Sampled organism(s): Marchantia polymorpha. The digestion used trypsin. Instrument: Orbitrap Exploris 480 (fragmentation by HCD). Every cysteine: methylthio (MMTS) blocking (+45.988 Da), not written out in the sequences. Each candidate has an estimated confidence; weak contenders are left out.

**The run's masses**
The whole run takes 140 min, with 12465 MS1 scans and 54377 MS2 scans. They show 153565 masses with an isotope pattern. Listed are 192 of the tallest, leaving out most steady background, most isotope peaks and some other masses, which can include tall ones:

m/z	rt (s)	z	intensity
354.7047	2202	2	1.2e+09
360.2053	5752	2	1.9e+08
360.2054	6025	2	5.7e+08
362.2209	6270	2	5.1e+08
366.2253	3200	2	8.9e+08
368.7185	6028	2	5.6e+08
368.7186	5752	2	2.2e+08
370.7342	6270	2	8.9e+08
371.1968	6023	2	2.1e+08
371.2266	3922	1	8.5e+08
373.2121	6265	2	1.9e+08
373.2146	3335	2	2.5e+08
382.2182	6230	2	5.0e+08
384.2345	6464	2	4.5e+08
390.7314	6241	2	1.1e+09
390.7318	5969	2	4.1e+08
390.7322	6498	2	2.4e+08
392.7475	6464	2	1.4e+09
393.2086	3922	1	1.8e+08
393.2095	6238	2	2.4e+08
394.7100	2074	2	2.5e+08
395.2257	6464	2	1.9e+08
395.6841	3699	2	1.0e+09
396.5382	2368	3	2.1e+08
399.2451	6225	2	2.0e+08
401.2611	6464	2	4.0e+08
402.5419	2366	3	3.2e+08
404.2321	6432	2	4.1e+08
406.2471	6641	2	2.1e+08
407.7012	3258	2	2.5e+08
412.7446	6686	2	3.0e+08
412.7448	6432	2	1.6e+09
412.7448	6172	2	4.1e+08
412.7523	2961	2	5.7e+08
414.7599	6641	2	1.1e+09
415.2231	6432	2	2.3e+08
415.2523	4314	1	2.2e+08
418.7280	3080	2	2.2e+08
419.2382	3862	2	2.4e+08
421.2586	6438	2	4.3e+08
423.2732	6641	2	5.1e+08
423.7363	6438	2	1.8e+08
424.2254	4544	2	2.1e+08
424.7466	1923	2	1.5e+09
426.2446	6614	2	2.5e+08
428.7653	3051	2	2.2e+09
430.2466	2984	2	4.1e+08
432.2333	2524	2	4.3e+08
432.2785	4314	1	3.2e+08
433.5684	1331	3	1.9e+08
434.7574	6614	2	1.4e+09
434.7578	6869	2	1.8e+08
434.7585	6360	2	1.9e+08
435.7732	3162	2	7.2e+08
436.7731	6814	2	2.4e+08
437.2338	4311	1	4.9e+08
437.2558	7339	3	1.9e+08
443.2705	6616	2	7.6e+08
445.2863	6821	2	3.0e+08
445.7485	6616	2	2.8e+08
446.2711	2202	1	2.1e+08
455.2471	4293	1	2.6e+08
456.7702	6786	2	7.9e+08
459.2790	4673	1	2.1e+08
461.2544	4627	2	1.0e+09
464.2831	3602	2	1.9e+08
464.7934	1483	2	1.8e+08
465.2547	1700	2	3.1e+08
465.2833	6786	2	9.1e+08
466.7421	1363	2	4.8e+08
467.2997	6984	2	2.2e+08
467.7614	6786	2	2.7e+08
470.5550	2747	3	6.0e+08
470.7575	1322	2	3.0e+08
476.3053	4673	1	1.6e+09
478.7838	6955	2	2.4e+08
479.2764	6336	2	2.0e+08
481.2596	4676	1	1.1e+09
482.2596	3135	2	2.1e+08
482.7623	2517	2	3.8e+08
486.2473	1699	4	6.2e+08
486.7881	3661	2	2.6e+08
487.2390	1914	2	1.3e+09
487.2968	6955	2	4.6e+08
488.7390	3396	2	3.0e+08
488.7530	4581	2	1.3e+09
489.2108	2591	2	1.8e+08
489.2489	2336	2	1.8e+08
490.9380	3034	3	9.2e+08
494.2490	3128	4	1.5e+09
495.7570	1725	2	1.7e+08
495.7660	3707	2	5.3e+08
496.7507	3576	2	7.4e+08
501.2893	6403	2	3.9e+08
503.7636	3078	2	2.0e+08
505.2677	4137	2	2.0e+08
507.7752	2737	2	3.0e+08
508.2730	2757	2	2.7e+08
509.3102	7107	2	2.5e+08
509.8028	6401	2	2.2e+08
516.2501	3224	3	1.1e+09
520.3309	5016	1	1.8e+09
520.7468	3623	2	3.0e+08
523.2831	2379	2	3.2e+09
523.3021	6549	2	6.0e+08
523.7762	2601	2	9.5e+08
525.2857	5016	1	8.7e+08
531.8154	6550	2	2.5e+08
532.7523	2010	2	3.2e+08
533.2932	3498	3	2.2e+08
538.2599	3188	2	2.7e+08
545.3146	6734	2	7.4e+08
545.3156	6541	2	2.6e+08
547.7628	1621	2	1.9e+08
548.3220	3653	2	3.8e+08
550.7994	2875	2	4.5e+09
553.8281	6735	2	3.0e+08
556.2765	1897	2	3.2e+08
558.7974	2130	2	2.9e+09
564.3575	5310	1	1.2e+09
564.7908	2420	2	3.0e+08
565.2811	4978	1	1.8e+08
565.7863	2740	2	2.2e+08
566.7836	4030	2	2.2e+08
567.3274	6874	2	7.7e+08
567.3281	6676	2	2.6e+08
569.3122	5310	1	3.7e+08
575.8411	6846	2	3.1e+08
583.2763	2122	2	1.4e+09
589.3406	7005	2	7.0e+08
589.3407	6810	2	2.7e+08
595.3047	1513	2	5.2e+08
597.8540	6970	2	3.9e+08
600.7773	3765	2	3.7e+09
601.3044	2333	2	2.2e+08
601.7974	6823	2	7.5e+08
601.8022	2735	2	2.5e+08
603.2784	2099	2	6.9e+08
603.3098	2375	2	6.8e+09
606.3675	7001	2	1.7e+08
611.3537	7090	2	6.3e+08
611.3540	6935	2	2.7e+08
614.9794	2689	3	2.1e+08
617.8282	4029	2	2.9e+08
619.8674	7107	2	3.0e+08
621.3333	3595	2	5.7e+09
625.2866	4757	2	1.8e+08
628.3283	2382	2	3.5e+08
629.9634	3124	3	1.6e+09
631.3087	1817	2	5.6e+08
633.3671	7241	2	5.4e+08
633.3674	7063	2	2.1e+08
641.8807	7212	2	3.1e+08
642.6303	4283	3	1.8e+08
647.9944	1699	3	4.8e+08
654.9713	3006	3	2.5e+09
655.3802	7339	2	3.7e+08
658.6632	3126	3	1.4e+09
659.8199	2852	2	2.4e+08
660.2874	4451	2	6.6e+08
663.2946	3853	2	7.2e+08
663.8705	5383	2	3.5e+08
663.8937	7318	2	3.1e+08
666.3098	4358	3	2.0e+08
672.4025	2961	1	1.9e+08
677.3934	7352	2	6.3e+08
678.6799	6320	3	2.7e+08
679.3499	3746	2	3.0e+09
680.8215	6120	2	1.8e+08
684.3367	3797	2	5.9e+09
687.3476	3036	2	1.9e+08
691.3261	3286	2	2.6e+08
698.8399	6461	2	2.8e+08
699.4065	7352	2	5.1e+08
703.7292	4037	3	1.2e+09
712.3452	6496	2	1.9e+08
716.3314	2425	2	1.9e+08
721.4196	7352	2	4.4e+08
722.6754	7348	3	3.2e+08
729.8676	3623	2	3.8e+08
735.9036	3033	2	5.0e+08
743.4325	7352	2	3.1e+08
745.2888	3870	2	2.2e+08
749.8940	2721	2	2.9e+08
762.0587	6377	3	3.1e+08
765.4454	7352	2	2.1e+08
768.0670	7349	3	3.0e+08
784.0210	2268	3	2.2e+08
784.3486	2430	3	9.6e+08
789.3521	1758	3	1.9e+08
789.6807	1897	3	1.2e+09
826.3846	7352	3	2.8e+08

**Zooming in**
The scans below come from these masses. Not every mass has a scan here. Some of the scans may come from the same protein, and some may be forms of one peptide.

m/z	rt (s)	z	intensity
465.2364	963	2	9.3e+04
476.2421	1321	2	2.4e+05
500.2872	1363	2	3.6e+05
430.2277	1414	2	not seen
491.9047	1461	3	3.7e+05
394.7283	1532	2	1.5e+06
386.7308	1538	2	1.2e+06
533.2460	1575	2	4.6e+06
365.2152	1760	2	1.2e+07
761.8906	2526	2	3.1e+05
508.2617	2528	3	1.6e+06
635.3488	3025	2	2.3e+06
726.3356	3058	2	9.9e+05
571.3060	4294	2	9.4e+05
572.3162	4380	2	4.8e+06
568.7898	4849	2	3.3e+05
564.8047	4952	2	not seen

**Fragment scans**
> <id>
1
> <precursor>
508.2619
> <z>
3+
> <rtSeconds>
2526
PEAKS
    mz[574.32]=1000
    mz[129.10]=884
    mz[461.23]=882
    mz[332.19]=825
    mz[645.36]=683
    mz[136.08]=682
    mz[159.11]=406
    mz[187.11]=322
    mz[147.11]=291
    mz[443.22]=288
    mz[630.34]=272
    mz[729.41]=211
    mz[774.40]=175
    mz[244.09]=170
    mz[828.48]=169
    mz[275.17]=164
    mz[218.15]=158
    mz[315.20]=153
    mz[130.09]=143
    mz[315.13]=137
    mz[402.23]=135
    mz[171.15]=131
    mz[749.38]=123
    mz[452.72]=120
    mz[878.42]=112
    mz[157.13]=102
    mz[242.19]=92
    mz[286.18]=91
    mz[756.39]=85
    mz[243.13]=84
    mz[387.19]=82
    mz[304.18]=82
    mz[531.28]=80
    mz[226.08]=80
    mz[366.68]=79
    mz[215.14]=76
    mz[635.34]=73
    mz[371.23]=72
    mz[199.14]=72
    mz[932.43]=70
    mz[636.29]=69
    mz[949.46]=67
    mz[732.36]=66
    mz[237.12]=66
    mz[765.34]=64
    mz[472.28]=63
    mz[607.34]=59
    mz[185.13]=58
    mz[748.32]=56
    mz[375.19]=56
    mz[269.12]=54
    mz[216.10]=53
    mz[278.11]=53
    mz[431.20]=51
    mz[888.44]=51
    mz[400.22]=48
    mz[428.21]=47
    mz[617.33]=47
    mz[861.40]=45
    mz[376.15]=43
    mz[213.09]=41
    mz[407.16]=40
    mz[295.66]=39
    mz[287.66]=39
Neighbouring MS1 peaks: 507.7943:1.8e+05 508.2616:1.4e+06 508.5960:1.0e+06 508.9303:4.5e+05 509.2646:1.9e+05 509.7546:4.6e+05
Assignment: LKETYNEALEGGAK
Chance of being right: 0.99
Other candidates: none found
Peak labels: 129.10 = y1-H2O+ | 130.09 = y1-NH3+ | 136.08 = imm. Y | 147.11 = y1+ | 157.13 = AL-CO internal | 185.13 = AL internal | 215.14 = LE-CO internal | 216.10 = NE-CO internal | 218.15 = y2+ | 226.08 = NE-H2O internal | 242.19 = b2+ | 243.13 = LE internal | 244.09 = NE internal | 275.17 = y3+ | 278.11 = YN internal | 287.66 = y6++ | 315.13 = NEA internal | 332.19 = y4+ | 366.68 = b6-NH3++ | 371.23 = b3+ | 375.19 = b6++ | 407.16 = YNE internal | 428.21 = NEAL internal | 431.20 = b7-NH3++ | 443.22 = y5-H2O+ | 461.23 = y5+ | 472.28 = b4+ | 574.32 = y6+ | 607.34 = a5+ | 617.33 = b5-H2O+ | 635.34 = b5+ | 645.36 = y7+ | 732.36 = b6-NH3+ | 749.38 = b6+ | 756.39 = y8-H2O+ | 774.40 = y8+ | 861.40 = b7-NH3+ | 878.42 = b7+ | 888.44 = y9+ | 932.43 = b8-NH3+ | 949.46 = b8+
Likely interfering peptide: SVVVVESPAK/2 at m/z 507.79, with 187.11 = b2+ | 286.18 = b3+ | 315.20 = y3+ | 402.23 = y4+ | 531.28 = y5+ | 630.34 = y6+ | 729.41 = y7+ | 828.48 = y8+

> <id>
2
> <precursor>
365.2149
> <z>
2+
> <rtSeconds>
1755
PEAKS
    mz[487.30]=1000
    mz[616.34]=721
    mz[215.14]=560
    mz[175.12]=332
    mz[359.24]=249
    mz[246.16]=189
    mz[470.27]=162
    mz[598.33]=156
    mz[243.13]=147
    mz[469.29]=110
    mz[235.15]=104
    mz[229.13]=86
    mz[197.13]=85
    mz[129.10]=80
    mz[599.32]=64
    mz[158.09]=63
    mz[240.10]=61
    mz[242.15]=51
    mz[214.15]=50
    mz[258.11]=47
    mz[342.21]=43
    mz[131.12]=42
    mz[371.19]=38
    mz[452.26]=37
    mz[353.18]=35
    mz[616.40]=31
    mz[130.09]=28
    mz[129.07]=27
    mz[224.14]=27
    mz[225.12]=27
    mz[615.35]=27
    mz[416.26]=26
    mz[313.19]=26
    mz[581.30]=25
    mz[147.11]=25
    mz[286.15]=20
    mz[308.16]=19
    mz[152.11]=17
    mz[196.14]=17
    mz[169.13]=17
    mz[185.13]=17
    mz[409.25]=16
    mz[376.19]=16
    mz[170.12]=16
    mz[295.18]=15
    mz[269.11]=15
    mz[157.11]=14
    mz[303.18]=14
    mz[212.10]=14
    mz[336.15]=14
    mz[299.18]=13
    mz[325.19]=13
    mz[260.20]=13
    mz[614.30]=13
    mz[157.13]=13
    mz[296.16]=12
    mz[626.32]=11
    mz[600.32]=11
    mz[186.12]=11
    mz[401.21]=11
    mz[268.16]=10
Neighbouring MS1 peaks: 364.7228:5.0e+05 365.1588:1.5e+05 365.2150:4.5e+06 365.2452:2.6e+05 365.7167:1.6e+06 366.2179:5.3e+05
Assignment: IEGAIAR
Chance of being right: 0.98
Other candidates: none found
Peak labels: 129.07 = GA internal | 157.11 = y1-H2O+ | 157.13 = AI-CO internal | 158.09 = y1-NH3+ | 175.12 = y1+ | 185.13 = AI internal | 215.14 = a2+ | 225.12 = b2-H2O+ | 229.13 = y2-NH3+ | 240.10 = EGA-H2O internal | 242.15 = GAI internal | 243.13 = b2+ | 246.16 = y2+ | 258.11 = EGA internal | 313.19 = GAIA internal | 342.21 = y3-NH3+ | 353.18 = b4-H2O+ | 359.24 = y3+ | 371.19 = b4+ | 470.27 = y5-NH3+ | 487.30 = y5+ | 598.33 = y6-H2O+ | 616.34 = y6+

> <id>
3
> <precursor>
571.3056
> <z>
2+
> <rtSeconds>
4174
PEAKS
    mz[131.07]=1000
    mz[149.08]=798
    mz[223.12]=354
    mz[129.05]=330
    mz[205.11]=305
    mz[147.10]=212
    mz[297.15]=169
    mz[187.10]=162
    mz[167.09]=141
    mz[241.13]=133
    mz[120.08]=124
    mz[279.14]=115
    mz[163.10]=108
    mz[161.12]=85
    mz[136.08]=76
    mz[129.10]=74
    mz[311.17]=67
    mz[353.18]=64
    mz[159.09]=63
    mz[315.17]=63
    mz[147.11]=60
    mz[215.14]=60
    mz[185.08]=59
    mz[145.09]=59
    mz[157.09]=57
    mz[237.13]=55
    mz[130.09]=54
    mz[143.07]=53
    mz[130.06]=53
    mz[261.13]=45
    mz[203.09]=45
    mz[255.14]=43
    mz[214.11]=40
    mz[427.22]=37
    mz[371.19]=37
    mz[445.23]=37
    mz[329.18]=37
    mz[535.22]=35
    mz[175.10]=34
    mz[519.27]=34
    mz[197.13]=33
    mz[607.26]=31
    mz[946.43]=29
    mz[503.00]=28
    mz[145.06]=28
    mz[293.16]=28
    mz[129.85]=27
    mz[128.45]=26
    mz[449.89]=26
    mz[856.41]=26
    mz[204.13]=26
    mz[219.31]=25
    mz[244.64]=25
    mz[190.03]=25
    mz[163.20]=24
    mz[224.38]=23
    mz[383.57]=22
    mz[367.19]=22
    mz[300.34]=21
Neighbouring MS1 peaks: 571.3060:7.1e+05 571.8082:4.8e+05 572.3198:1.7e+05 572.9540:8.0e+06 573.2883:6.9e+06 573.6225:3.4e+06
Assignment: no peptide assigned

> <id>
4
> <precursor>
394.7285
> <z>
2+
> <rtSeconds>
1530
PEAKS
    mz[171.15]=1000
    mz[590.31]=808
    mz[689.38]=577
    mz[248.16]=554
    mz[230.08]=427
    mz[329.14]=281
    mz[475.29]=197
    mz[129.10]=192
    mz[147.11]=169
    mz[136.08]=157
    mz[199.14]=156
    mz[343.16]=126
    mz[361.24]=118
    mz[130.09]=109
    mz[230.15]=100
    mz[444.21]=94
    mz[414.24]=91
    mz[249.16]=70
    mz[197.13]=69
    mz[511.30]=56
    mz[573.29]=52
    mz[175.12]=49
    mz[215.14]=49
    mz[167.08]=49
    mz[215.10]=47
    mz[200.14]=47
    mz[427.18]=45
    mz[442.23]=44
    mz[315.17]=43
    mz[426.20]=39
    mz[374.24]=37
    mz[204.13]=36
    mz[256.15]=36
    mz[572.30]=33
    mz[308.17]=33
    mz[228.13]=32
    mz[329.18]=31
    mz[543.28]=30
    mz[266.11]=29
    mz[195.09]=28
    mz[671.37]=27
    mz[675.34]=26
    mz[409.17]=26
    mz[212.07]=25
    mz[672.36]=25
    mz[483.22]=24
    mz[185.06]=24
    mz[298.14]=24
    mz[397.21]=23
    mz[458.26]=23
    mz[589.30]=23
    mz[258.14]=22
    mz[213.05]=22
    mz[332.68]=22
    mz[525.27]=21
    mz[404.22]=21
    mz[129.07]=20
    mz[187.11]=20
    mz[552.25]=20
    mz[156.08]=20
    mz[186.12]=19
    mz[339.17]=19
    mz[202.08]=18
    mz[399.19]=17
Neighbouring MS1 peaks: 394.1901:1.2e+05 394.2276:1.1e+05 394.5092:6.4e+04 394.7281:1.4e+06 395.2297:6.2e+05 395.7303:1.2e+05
Assignment: VVDNITK
Chance of being right: 0.99
Other candidates: none found
Peak labels: 129.10 = y1-H2O+ | 130.09 = y1-NH3+ | 147.11 = y1+ | 171.15 = a2+ | 187.11 = VD-CO internal | 197.13 = IT-H2O internal | 199.14 = b2+ | 200.14 = NI-CO internal | 202.08 = DN-CO internal | 215.10 = VD internal | 215.14 = IT internal | 228.13 = NI internal | 230.08 = DN internal | 230.15 = y2-H2O+ | 248.16 = y2+ | 329.14 = VDN internal | 329.18 = NIT internal | 343.16 = DNI internal | 361.24 = y3+ | 442.23 = VDNI internal | 444.21 = DNIT internal | 458.26 = y4-NH3+ | 475.29 = y4+ | 572.30 = y5-H2O+ | 573.29 = y5-NH3+ | 590.31 = y5+ | 671.37 = y6-H2O+ | 672.36 = y6-NH3+ | 689.38 = y6+

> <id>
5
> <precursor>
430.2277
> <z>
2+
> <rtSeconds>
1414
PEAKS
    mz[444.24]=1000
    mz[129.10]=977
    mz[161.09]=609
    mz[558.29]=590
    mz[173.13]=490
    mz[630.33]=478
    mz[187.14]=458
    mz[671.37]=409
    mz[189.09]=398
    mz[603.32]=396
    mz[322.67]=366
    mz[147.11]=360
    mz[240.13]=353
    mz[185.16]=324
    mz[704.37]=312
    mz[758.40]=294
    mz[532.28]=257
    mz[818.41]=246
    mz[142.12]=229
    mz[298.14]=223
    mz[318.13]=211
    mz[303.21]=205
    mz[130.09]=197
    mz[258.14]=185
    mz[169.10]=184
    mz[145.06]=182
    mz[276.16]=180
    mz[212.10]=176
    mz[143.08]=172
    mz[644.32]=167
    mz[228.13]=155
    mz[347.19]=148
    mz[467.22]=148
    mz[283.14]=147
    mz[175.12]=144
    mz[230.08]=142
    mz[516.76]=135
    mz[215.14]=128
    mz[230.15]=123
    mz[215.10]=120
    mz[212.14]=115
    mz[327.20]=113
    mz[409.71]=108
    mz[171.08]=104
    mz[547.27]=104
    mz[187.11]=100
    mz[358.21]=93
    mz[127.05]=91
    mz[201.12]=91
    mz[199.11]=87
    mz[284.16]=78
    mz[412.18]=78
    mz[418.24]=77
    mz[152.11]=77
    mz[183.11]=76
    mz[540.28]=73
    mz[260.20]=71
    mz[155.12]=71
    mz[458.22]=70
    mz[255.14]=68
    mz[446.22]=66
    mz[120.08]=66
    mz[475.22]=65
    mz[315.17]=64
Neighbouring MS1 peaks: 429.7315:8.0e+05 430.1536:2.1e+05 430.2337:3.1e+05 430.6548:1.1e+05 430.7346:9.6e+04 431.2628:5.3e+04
Assignment: TSINPAEK
Chance of being right: 0.99
Other candidates: none found
Peak labels: 129.10 = y1-H2O+ | 130.09 = y1-NH3+ | 147.11 = y1+ | 161.09 = a2+ | 171.08 = b2-H2O+ | 189.09 = b2+ | 258.14 = y2-H2O+ | 276.16 = y2+ | 283.14 = NPA internal | 284.16 = b3-H2O+ | 298.14 = PAE internal | 315.17 = SIN internal | 347.19 = y3+ | 412.18 = NPAE internal | 444.24 = y4+ | 540.28 = y5-H2O+ | 558.29 = y5+ | 671.37 = y6+ | 758.40 = y7+

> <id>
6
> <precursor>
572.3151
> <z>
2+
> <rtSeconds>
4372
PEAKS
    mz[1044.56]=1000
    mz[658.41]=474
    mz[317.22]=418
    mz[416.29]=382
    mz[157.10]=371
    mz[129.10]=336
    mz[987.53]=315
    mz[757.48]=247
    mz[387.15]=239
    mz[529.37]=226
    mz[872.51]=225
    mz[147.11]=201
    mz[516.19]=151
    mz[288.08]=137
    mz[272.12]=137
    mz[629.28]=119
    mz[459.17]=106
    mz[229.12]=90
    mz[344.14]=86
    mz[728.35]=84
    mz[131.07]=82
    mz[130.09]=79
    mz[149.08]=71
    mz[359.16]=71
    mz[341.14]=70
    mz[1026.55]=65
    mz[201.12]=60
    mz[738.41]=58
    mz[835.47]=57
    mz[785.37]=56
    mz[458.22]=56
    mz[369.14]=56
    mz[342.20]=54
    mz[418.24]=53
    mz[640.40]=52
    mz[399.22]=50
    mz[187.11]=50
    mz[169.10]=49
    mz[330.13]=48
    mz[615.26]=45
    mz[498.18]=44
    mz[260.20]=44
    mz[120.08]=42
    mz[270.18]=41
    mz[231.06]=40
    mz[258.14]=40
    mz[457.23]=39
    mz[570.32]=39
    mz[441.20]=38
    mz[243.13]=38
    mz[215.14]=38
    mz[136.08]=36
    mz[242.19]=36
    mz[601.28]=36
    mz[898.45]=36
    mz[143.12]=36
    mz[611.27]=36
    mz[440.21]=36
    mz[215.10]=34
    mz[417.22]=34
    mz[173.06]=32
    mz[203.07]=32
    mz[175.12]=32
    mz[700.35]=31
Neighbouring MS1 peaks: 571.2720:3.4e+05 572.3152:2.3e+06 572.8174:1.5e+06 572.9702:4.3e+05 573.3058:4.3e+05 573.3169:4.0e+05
Assignment: VGDDVEIVGLK
Chance of being right: 0.99
Other candidates: none found
Peak labels: 129.10 = a2+ | 130.09 = y1-NH3+ | 147.11 = y1+ | 157.10 = b2+ | 173.06 = GD internal | 187.11 = DV-CO internal | 201.12 = VE-CO internal | 203.07 = DD-CO internal | 215.10 = DV internal | 215.14 = EI-CO internal | 229.12 = VE internal | 231.06 = DD internal | 242.19 = y2-H2O+ | 243.13 = EI internal | 260.20 = y2+ | 270.18 = IVG internal | 272.12 = b3+ | 288.08 = GDD internal | 317.22 = y3+ | 330.13 = DDV internal | 342.20 = VEI internal | 344.14 = DVE internal | 359.16 = a4+ | 369.14 = b4-H2O+ | 387.15 = b4+ | 399.22 = EIVG internal | 416.29 = y4+ | 457.23 = DVEI internal | 459.17 = DDVE internal | 529.37 = y5+ | 615.26 = b6+ | 640.40 = y6-H2O+ | 658.41 = y6+ | 700.35 = a7+ | 728.35 = b7+ | 757.48 = y7+ | 872.51 = y8+ | 987.53 = y9+ | 1026.55 = y10-H2O+ | 1044.56 = y10+

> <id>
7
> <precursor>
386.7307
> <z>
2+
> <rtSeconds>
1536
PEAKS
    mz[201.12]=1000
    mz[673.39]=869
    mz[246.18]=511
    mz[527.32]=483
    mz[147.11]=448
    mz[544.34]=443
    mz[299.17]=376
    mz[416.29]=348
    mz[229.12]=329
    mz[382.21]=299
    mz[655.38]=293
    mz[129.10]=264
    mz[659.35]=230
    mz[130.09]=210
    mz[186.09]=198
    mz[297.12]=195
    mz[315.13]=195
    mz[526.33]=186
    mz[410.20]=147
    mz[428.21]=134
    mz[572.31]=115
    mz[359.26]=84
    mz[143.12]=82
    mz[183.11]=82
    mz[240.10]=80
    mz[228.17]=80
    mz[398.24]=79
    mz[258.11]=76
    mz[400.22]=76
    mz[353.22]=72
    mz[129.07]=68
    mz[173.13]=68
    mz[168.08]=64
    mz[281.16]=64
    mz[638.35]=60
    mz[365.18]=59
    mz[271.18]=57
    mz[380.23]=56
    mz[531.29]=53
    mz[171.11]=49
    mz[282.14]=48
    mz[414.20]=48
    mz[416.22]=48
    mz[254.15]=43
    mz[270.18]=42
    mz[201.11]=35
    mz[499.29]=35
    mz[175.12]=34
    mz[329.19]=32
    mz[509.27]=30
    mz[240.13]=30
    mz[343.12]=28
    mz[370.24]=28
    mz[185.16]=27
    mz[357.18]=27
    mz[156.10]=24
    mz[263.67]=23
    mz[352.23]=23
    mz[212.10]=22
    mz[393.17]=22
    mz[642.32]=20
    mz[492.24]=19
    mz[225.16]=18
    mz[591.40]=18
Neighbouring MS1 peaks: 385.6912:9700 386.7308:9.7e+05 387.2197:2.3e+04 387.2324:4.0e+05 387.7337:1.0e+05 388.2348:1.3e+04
Assignment: VEQGIVK
Chance of being right: 0.99
Other candidates: none found
Peak labels: 129.10 = y1-H2O+ | 130.09 = y1-NH3+ | 143.12 = GI-CO internal | 147.11 = y1+ | 171.11 = GI internal | 186.09 = QG internal | 201.12 = a2+ | 228.17 = y2-H2O+ | 229.12 = b2+ | 240.10 = EQ-H2O internal | 246.18 = y2+ | 258.11 = EQ internal | 270.18 = GIV internal | 297.12 = EQG-H2O internal | 299.17 = QGI internal | 315.13 = EQG internal | 357.18 = b3+ | 359.26 = y3+ | 398.24 = QGIV internal | 414.20 = b4+ | 416.29 = y4+ | 428.21 = EQGI internal | 509.27 = b5-H2O+ | 527.32 = y5-NH3+ | 544.34 = y5+ | 655.38 = y6-H2O+ | 673.39 = y6+

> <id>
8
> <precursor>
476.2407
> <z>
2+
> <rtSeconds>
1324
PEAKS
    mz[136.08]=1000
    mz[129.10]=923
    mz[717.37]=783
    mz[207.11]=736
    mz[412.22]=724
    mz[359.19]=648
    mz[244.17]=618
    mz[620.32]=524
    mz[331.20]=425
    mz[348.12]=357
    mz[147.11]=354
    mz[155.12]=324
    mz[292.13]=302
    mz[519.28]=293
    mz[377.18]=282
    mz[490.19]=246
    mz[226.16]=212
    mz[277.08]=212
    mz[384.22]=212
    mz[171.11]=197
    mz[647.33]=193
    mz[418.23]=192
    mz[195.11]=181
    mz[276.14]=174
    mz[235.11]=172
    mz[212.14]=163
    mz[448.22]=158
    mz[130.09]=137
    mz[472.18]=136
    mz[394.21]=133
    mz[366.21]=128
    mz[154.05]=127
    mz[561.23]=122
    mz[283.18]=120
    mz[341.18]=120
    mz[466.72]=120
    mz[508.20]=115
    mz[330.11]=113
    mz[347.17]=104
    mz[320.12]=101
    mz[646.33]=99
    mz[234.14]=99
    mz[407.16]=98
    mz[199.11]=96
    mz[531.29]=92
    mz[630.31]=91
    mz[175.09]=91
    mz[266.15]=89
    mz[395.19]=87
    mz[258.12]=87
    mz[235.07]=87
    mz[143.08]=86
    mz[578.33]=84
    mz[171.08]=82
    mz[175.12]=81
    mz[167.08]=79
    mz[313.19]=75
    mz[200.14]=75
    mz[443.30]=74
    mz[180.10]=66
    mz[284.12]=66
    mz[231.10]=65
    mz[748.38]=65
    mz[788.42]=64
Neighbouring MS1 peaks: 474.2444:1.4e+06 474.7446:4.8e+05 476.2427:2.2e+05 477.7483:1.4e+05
Assignment: YAPTTSPSK
Chance of being right: 0.99
Other candidates: none found
Peak labels: 129.10 = y1-H2O+ | 130.09 = y1-NH3+ | 136.08 = imm. Y | 147.11 = y1+ | 207.11 = a2+ | 234.14 = y2+ | 235.11 = b2+ | 313.19 = y3-H2O+ | 331.20 = y3+ | 359.19 = y7++ | 418.23 = y4+ | 519.28 = y5+ | 620.32 = y6+ | 717.37 = y7+ | 788.42 = y8+

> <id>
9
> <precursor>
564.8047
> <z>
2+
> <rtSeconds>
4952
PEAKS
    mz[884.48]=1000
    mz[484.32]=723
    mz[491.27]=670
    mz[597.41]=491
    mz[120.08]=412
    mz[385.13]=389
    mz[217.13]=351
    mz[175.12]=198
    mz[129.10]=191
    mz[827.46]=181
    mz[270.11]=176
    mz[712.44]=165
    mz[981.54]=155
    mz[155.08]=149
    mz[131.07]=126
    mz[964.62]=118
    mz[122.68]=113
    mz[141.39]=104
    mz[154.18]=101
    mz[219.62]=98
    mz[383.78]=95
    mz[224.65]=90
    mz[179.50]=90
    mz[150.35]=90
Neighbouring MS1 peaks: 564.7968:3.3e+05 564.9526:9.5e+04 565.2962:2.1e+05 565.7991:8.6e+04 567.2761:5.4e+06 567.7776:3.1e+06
Assignment: FPGDDIPIVR
Chance of being right: 0.99
Other candidates: none found
Peak labels: 120.08 = imm. F | 155.08 = PG internal | 175.12 = y1+ | 217.13 = a2+ | 270.11 = PGD internal | 385.13 = PGDD internal | 484.32 = y4+ | 491.27 = y9++ | 597.41 = y5+ | 712.44 = y6+ | 827.46 = y7+ | 884.48 = y8+ | 981.54 = y9+

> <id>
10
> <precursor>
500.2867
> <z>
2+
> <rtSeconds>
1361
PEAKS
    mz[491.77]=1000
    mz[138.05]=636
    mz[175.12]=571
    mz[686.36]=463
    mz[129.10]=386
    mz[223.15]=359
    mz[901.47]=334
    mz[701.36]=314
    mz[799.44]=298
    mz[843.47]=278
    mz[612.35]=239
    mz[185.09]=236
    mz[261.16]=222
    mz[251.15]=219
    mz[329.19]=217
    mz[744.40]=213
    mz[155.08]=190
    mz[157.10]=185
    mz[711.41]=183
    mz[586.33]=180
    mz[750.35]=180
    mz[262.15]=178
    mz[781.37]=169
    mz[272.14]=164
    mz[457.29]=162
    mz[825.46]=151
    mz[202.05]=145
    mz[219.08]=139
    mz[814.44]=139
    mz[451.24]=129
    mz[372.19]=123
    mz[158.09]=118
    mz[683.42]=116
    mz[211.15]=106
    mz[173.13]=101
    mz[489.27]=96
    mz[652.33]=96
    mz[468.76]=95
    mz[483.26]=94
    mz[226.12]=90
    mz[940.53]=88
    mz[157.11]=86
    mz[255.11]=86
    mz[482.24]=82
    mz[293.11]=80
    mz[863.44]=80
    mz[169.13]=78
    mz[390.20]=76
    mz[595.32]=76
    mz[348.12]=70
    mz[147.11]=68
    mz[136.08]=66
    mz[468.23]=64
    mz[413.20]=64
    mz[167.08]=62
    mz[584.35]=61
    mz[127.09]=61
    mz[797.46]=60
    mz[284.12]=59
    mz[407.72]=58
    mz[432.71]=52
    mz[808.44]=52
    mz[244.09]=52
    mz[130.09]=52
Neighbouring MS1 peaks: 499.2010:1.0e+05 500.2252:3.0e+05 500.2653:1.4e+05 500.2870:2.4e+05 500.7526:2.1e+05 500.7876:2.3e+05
Assignment: RVNEIVNR
Chance of being right: 0.99
Other candidates: none found
Peak labels: 157.11 = y1-H2O+ | 158.09 = y1-NH3+ | 175.12 = y1+ | 272.14 = y2-NH3+ | 482.24 = b4-NH3+ | 491.77 = precursor-NH3++ | 584.35 = a5+ | 595.32 = b5-NH3+ | 612.35 = b5+ | 683.42 = a6+ | 711.41 = b6+ | 744.40 = y6+ | 797.46 = a7+ | 808.44 = b7-NH3+ | 825.46 = b7+ | 843.47 = y7+

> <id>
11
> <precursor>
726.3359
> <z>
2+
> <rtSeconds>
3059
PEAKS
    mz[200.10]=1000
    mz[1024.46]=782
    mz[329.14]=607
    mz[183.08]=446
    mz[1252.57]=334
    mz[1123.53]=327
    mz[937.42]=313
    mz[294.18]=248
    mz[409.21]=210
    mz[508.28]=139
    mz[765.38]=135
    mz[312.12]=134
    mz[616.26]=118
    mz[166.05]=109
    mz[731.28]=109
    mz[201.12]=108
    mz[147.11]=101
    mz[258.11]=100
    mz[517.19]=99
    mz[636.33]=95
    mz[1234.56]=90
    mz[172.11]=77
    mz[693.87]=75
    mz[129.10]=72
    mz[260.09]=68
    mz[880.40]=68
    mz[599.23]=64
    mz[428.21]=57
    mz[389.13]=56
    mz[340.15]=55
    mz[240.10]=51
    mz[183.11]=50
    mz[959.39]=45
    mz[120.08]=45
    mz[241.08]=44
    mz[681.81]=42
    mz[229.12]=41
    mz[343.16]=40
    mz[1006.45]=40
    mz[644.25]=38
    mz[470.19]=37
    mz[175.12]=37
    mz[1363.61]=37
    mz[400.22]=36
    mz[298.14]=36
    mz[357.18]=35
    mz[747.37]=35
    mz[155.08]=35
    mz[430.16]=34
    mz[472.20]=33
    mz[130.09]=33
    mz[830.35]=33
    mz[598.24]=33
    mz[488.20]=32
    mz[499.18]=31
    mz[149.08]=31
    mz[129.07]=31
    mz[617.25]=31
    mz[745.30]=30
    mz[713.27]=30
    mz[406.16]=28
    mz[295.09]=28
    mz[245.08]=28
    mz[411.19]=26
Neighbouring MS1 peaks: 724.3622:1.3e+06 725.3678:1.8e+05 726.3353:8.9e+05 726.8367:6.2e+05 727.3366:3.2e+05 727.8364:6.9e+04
Assignment: AQEVSGDEQVDFK
Chance of being right: 0.99
Other candidates: none found
Peak labels: 120.08 = imm. F | 129.10 = y1-H2O+ | 130.09 = y1-NH3+ | 147.11 = y1+ | 172.11 = a2+ | 183.08 = b2-NH3+ | 200.10 = b2+ | 201.12 = EV-CO internal | 229.12 = EV internal | 240.10 = QE-H2O internal | 245.08 = DE internal | 258.11 = QE internal | 260.09 = SGD internal | 294.18 = y2+ | 312.12 = b3-NH3+ | 329.14 = b3+ | 343.16 = QVD internal | 357.18 = QEV internal | 389.13 = SGDE internal | 400.22 = a4+ | 409.21 = y3+ | 411.19 = b4-NH3+ | 428.21 = b4+ | 430.16 = GDEQ internal | 472.20 = DEQV internal | 508.28 = y4+ | 636.33 = y5+ | 681.81 = y12-H2O++ | 747.37 = y6-H2O+ | 765.38 = y6+ | 880.40 = y7+ | 937.42 = y8+ | 1006.45 = y9-H2O+ | 1024.46 = y9+ | 1123.53 = y10+ | 1234.56 = y11-H2O+ | 1252.57 = y11+ | 1363.61 = y12-NH3+

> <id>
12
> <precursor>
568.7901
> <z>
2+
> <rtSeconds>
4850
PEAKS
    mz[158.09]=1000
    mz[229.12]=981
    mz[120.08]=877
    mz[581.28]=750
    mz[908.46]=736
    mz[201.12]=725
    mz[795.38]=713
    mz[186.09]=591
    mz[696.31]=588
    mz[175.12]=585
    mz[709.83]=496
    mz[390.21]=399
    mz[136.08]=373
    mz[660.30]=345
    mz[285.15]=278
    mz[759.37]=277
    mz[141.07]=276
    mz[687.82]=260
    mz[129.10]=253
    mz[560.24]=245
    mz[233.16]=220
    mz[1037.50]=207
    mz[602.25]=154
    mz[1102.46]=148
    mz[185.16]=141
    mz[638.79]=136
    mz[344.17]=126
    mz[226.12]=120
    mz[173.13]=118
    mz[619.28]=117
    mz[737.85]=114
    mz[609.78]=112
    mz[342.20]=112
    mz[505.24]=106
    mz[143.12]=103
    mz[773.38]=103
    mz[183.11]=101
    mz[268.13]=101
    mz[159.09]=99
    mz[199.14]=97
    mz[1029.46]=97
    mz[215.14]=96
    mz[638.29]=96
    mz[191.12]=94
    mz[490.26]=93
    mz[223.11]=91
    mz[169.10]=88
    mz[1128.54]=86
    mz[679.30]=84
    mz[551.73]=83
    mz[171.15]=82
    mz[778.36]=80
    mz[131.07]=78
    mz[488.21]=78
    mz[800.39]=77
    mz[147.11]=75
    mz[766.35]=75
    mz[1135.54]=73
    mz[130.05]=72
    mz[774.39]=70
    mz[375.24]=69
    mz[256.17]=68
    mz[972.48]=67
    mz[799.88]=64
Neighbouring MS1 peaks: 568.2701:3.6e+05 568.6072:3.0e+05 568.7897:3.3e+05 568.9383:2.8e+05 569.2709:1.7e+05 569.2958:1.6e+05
Assignment: VEIVDGYWR
Chance of being right: 0.95
Other candidates: none found
Peak labels: 136.08 = imm. Y | 158.09 = y1-NH3+ | 159.09 = imm. W | 175.12 = y1+ | 201.12 = a2+ | 229.12 = b2+ | 342.20 = b3+ | 344.17 = y2-NH3+ | 581.28 = y4+ | 696.31 = y5+ | 795.38 = y6+ | 908.46 = y7+ | 1037.50 = y8+
Likely interfering peptide: AFVDHYYATFDTVR/3 at m/z 568.94, with 375.24 = y3+ | 490.26 = y4+ | 972.48 = y8+ | 1135.54 = y9+

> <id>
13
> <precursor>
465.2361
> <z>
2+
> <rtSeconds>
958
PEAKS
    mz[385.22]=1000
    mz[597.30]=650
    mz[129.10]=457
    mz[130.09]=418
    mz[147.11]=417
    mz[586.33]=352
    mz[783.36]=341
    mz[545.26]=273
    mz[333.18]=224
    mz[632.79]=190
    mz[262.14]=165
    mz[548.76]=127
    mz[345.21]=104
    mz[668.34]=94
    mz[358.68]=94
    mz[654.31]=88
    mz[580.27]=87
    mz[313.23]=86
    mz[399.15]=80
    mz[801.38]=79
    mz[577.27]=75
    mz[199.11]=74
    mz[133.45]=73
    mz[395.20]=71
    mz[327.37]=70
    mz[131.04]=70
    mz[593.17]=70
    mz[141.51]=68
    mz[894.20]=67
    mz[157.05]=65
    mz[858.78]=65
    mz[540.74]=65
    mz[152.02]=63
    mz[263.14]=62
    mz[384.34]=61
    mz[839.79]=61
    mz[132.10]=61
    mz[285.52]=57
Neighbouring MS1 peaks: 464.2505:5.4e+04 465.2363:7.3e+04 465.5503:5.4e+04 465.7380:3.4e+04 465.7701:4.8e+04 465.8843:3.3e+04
Assignment: RLDPDADK
Chance of being right: 0.98
Other candidates: none found
Peak labels: 129.10 = y1-H2O+ | 130.09 = y1-NH3+ | 147.11 = y1+ | 262.14 = y2+ | 333.18 = y3+ | 385.22 = b3+ | 399.15 = DPDA internal | 545.26 = y5+ | 580.27 = b5-NH3+ | 597.30 = b5+ | 668.34 = b6+ | 783.36 = b7+

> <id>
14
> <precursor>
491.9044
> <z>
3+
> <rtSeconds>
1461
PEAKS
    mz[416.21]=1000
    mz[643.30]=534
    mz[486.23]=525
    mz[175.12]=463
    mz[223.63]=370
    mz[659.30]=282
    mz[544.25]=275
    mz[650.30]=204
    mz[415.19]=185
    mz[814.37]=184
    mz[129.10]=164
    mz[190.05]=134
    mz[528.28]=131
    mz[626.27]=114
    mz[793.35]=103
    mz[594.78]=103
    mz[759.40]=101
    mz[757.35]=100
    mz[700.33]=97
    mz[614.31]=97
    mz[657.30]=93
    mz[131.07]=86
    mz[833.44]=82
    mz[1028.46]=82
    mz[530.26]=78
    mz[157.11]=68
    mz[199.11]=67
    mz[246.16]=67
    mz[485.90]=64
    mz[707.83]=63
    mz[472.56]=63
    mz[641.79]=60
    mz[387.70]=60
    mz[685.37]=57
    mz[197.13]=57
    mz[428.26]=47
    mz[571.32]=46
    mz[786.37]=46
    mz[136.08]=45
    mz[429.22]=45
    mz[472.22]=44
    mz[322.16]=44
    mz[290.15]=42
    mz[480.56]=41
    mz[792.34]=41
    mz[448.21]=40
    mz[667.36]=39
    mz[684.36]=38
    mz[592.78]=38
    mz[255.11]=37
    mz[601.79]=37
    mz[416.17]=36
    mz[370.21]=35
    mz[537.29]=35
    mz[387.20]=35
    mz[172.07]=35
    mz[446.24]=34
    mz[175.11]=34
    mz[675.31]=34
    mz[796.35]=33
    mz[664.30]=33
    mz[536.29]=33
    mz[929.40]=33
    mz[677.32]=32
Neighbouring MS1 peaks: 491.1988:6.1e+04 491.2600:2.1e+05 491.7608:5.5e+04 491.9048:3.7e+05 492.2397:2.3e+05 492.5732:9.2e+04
Assignment: REELDGGGVDRDR
Chance of being right: 0.99
Other candidates: none found
Peak labels: 157.11 = y1-H2O+ | 172.07 = GGG internal | 175.12 = y1+ | 223.63 = y3++ | 290.15 = y2+ | 322.16 = b5++ | 387.20 = a3+ | 387.70 = y7++ | 415.19 = b3+ | 416.21 = y8++ | 429.22 = y3-NH3+ | 446.24 = y3+ | 448.21 = b9-H2O++ | 485.90 = precursor-H2O+++ | 486.23 = precursor-NH3+++ | 528.28 = b4+ | 530.26 = y10++ | 544.25 = y4-NH3+ | 592.78 = b11++ | 594.78 = y11++ | 626.27 = b5-NH3+ | 641.79 = b12-NH3++ | 643.30 = b5+ | 650.30 = b12++ | 659.30 = y12++ | 757.35 = b7+ | 786.37 = a8+ | 796.35 = b8-H2O+ | 814.37 = b8+ | 929.40 = y9-NH3+ | 1028.46 = b10+

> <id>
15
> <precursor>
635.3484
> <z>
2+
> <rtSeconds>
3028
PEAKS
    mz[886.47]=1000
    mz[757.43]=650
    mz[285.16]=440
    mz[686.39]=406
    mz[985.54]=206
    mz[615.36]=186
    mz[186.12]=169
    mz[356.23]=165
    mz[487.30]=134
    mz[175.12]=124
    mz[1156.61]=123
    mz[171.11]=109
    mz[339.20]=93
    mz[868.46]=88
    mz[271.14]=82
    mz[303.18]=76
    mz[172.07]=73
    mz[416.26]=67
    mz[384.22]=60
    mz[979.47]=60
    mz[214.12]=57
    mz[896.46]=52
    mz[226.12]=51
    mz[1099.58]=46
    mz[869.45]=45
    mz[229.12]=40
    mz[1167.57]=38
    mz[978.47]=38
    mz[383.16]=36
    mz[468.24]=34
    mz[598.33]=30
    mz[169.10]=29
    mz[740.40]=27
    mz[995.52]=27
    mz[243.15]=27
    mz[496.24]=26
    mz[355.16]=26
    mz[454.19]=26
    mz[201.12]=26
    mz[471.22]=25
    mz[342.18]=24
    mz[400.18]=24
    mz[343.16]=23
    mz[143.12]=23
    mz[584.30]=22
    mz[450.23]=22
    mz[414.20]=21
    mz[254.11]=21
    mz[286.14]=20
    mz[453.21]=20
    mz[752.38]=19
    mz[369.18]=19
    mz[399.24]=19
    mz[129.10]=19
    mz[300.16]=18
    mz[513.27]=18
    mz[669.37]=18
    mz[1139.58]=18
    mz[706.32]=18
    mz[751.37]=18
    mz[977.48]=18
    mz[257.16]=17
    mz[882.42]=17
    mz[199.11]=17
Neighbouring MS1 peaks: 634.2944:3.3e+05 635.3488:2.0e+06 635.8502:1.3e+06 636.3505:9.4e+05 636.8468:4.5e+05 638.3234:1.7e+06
Assignment: LGNVEAAQAIQR
Chance of being right: 0.99
Other candidates: none found
Peak labels: 143.12 = a2+ | 171.11 = b2+ | 172.07 = GN internal | 175.12 = y1+ | 186.12 = NV-CO internal | 201.12 = VE-CO internal | 214.12 = NV internal | 229.12 = VE internal | 257.16 = a3+ | 271.14 = GNV internal | 285.16 = b3+ | 300.16 = VEA internal | 303.18 = y2+ | 342.18 = AAQA internal | 343.16 = NVE internal | 356.23 = a4+ | 384.22 = b4+ | 399.24 = y3-NH3+ | 400.18 = GNVE internal | 414.20 = NVEA internal | 416.26 = y3+ | 487.30 = y4+ | 496.24 = b5-NH3+ | 513.27 = b5+ | 584.30 = b6+ | 598.33 = y5-NH3+ | 615.36 = y5+ | 669.37 = y6-NH3+ | 686.39 = y6+ | 740.40 = y7-NH3+ | 757.43 = y7+ | 868.46 = y8-H2O+ | 869.45 = y8-NH3+ | 886.47 = y8+ | 985.54 = y9+ | 1099.58 = y10+ | 1139.58 = y11-NH3+ | 1156.61 = y11+

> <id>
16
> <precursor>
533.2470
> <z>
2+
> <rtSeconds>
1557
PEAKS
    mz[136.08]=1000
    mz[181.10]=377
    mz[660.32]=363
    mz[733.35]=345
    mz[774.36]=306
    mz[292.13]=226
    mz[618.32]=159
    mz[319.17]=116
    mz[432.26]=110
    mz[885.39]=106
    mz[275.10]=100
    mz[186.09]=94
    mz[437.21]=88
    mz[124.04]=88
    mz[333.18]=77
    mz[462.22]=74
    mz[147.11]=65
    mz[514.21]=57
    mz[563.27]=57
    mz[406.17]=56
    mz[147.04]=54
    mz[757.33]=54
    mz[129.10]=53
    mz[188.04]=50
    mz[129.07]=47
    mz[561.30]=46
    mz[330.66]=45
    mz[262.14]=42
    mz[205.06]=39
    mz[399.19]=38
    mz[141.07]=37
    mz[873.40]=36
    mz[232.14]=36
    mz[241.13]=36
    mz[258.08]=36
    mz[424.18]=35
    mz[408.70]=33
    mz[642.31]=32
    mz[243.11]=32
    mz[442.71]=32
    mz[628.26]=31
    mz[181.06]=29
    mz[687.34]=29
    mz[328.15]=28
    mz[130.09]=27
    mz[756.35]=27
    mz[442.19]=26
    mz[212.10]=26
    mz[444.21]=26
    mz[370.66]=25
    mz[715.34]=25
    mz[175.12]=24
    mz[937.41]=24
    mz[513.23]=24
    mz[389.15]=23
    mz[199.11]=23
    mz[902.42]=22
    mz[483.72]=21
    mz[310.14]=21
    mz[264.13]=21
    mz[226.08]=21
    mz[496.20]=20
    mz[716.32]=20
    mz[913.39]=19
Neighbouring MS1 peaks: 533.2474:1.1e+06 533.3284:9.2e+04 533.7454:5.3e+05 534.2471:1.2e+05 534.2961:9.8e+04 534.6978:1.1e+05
Assignment: YQNPTEADK
Chance of being right: 0.99
Other candidates: none found
Peak labels: 129.10 = y1-H2O+ | 130.09 = y1-NH3+ | 136.08 = imm. Y | 147.11 = y1+ | 181.10 = PT-H2O internal | 199.11 = PT internal | 212.10 = NP internal | 243.11 = QN internal | 262.14 = y2+ | 264.13 = a2+ | 275.10 = b2-NH3+ | 292.13 = b2+ | 310.14 = PTE-H2O internal | 328.15 = PTE internal | 330.66 = y6++ | 333.18 = y3+ | 389.15 = b3-NH3+ | 399.19 = PTEA internal | 406.17 = b3+ | 442.19 = NPTE internal | 442.71 = y8-H2O++ | 444.21 = y4-H2O+ | 462.22 = y4+ | 514.21 = PTEAD internal | 563.27 = y5+ | 642.31 = y6-H2O+ | 660.32 = y6+ | 756.35 = y7-H2O+ | 757.33 = y7-NH3+ | 774.36 = y7+ | 885.39 = y8-NH3+ | 902.42 = y8+

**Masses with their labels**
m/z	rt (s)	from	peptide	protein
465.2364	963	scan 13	RLDPDADK	Uncharacterized protein (A0A176W6C9)
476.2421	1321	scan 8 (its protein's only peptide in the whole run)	YAPTTSPSK	Glutathione peroxidase (A0AAF6B5F2) (rests on one peptide)
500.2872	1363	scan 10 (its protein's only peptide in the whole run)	RVNEIVNR	NFACT RNA-binding domain-containing protein (A0A176WB29) (rests on one peptide)
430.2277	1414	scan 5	TSINPAEK	Ferredoxin--nitrite reductase, chloroplastic (A0AAF6B4F9)
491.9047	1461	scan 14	REELDGGGVDRDR	Uncharacterized protein (A0A176W6C9)
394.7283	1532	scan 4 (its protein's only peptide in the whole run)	VVDNITK	chlB (rests on one peptide)
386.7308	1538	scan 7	VEQGIVK	Elongation factor Tu (A0AAF6AQ83)
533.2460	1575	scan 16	YQNPTEADK	Uncharacterized protein (A0AAF6BFZ8)
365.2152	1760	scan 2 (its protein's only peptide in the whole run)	IEGAIAR	TATA-binding protein-associated factor BTAF1 (A0AAF6BTF4) (rests on one peptide)
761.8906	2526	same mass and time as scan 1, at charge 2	LKETYNEALEGGAK	Uncharacterized protein (A0A176WQE4)
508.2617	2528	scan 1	LKETYNEALEGGAK	Uncharacterized protein (A0A176WQE4)
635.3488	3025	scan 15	LGNVEAAQAIQR	Uncharacterized protein (A0A176W6C9)
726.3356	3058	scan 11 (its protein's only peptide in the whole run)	AQEVSGDEQVDFK	Peptide-methionine (R)-S-oxide reductase (A0A176VI72) (rests on one peptide)
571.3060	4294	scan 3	unlabelled	-
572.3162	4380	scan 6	VGDDVEIVGLK	Elongation factor Tu (A0AAF6AQ83)
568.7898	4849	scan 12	VEIVDGYWR	Ferredoxin--nitrite reductase, chloroplastic (A0AAF6B4F9)
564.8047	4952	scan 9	FPGDDIPIVR	Elongation factor Tu (A0AAF6AQ83)

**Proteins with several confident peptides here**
- Scans 5 and 12: 2 peptides of Ferredoxin--nitrite reductase, chloroplastic (Mp_3g24720, A0AAF6B4F9). These scans cover residues 89-97 and 104-111 of its 618 residues.
- Scans 6, 7 and 9: 3 peptides of Elongation factor Tu (Mp_1g14750, A0AAF6AQ83). These scans cover residues 220-229 and 291-308 of its 455 residues.
- Scans 13, 14 and 15: 3 peptides of Uncharacterized protein (AXG93_312s1090, A0A176W6C9). These scans cover residues 174-186 and 591-610 of its 614 residues.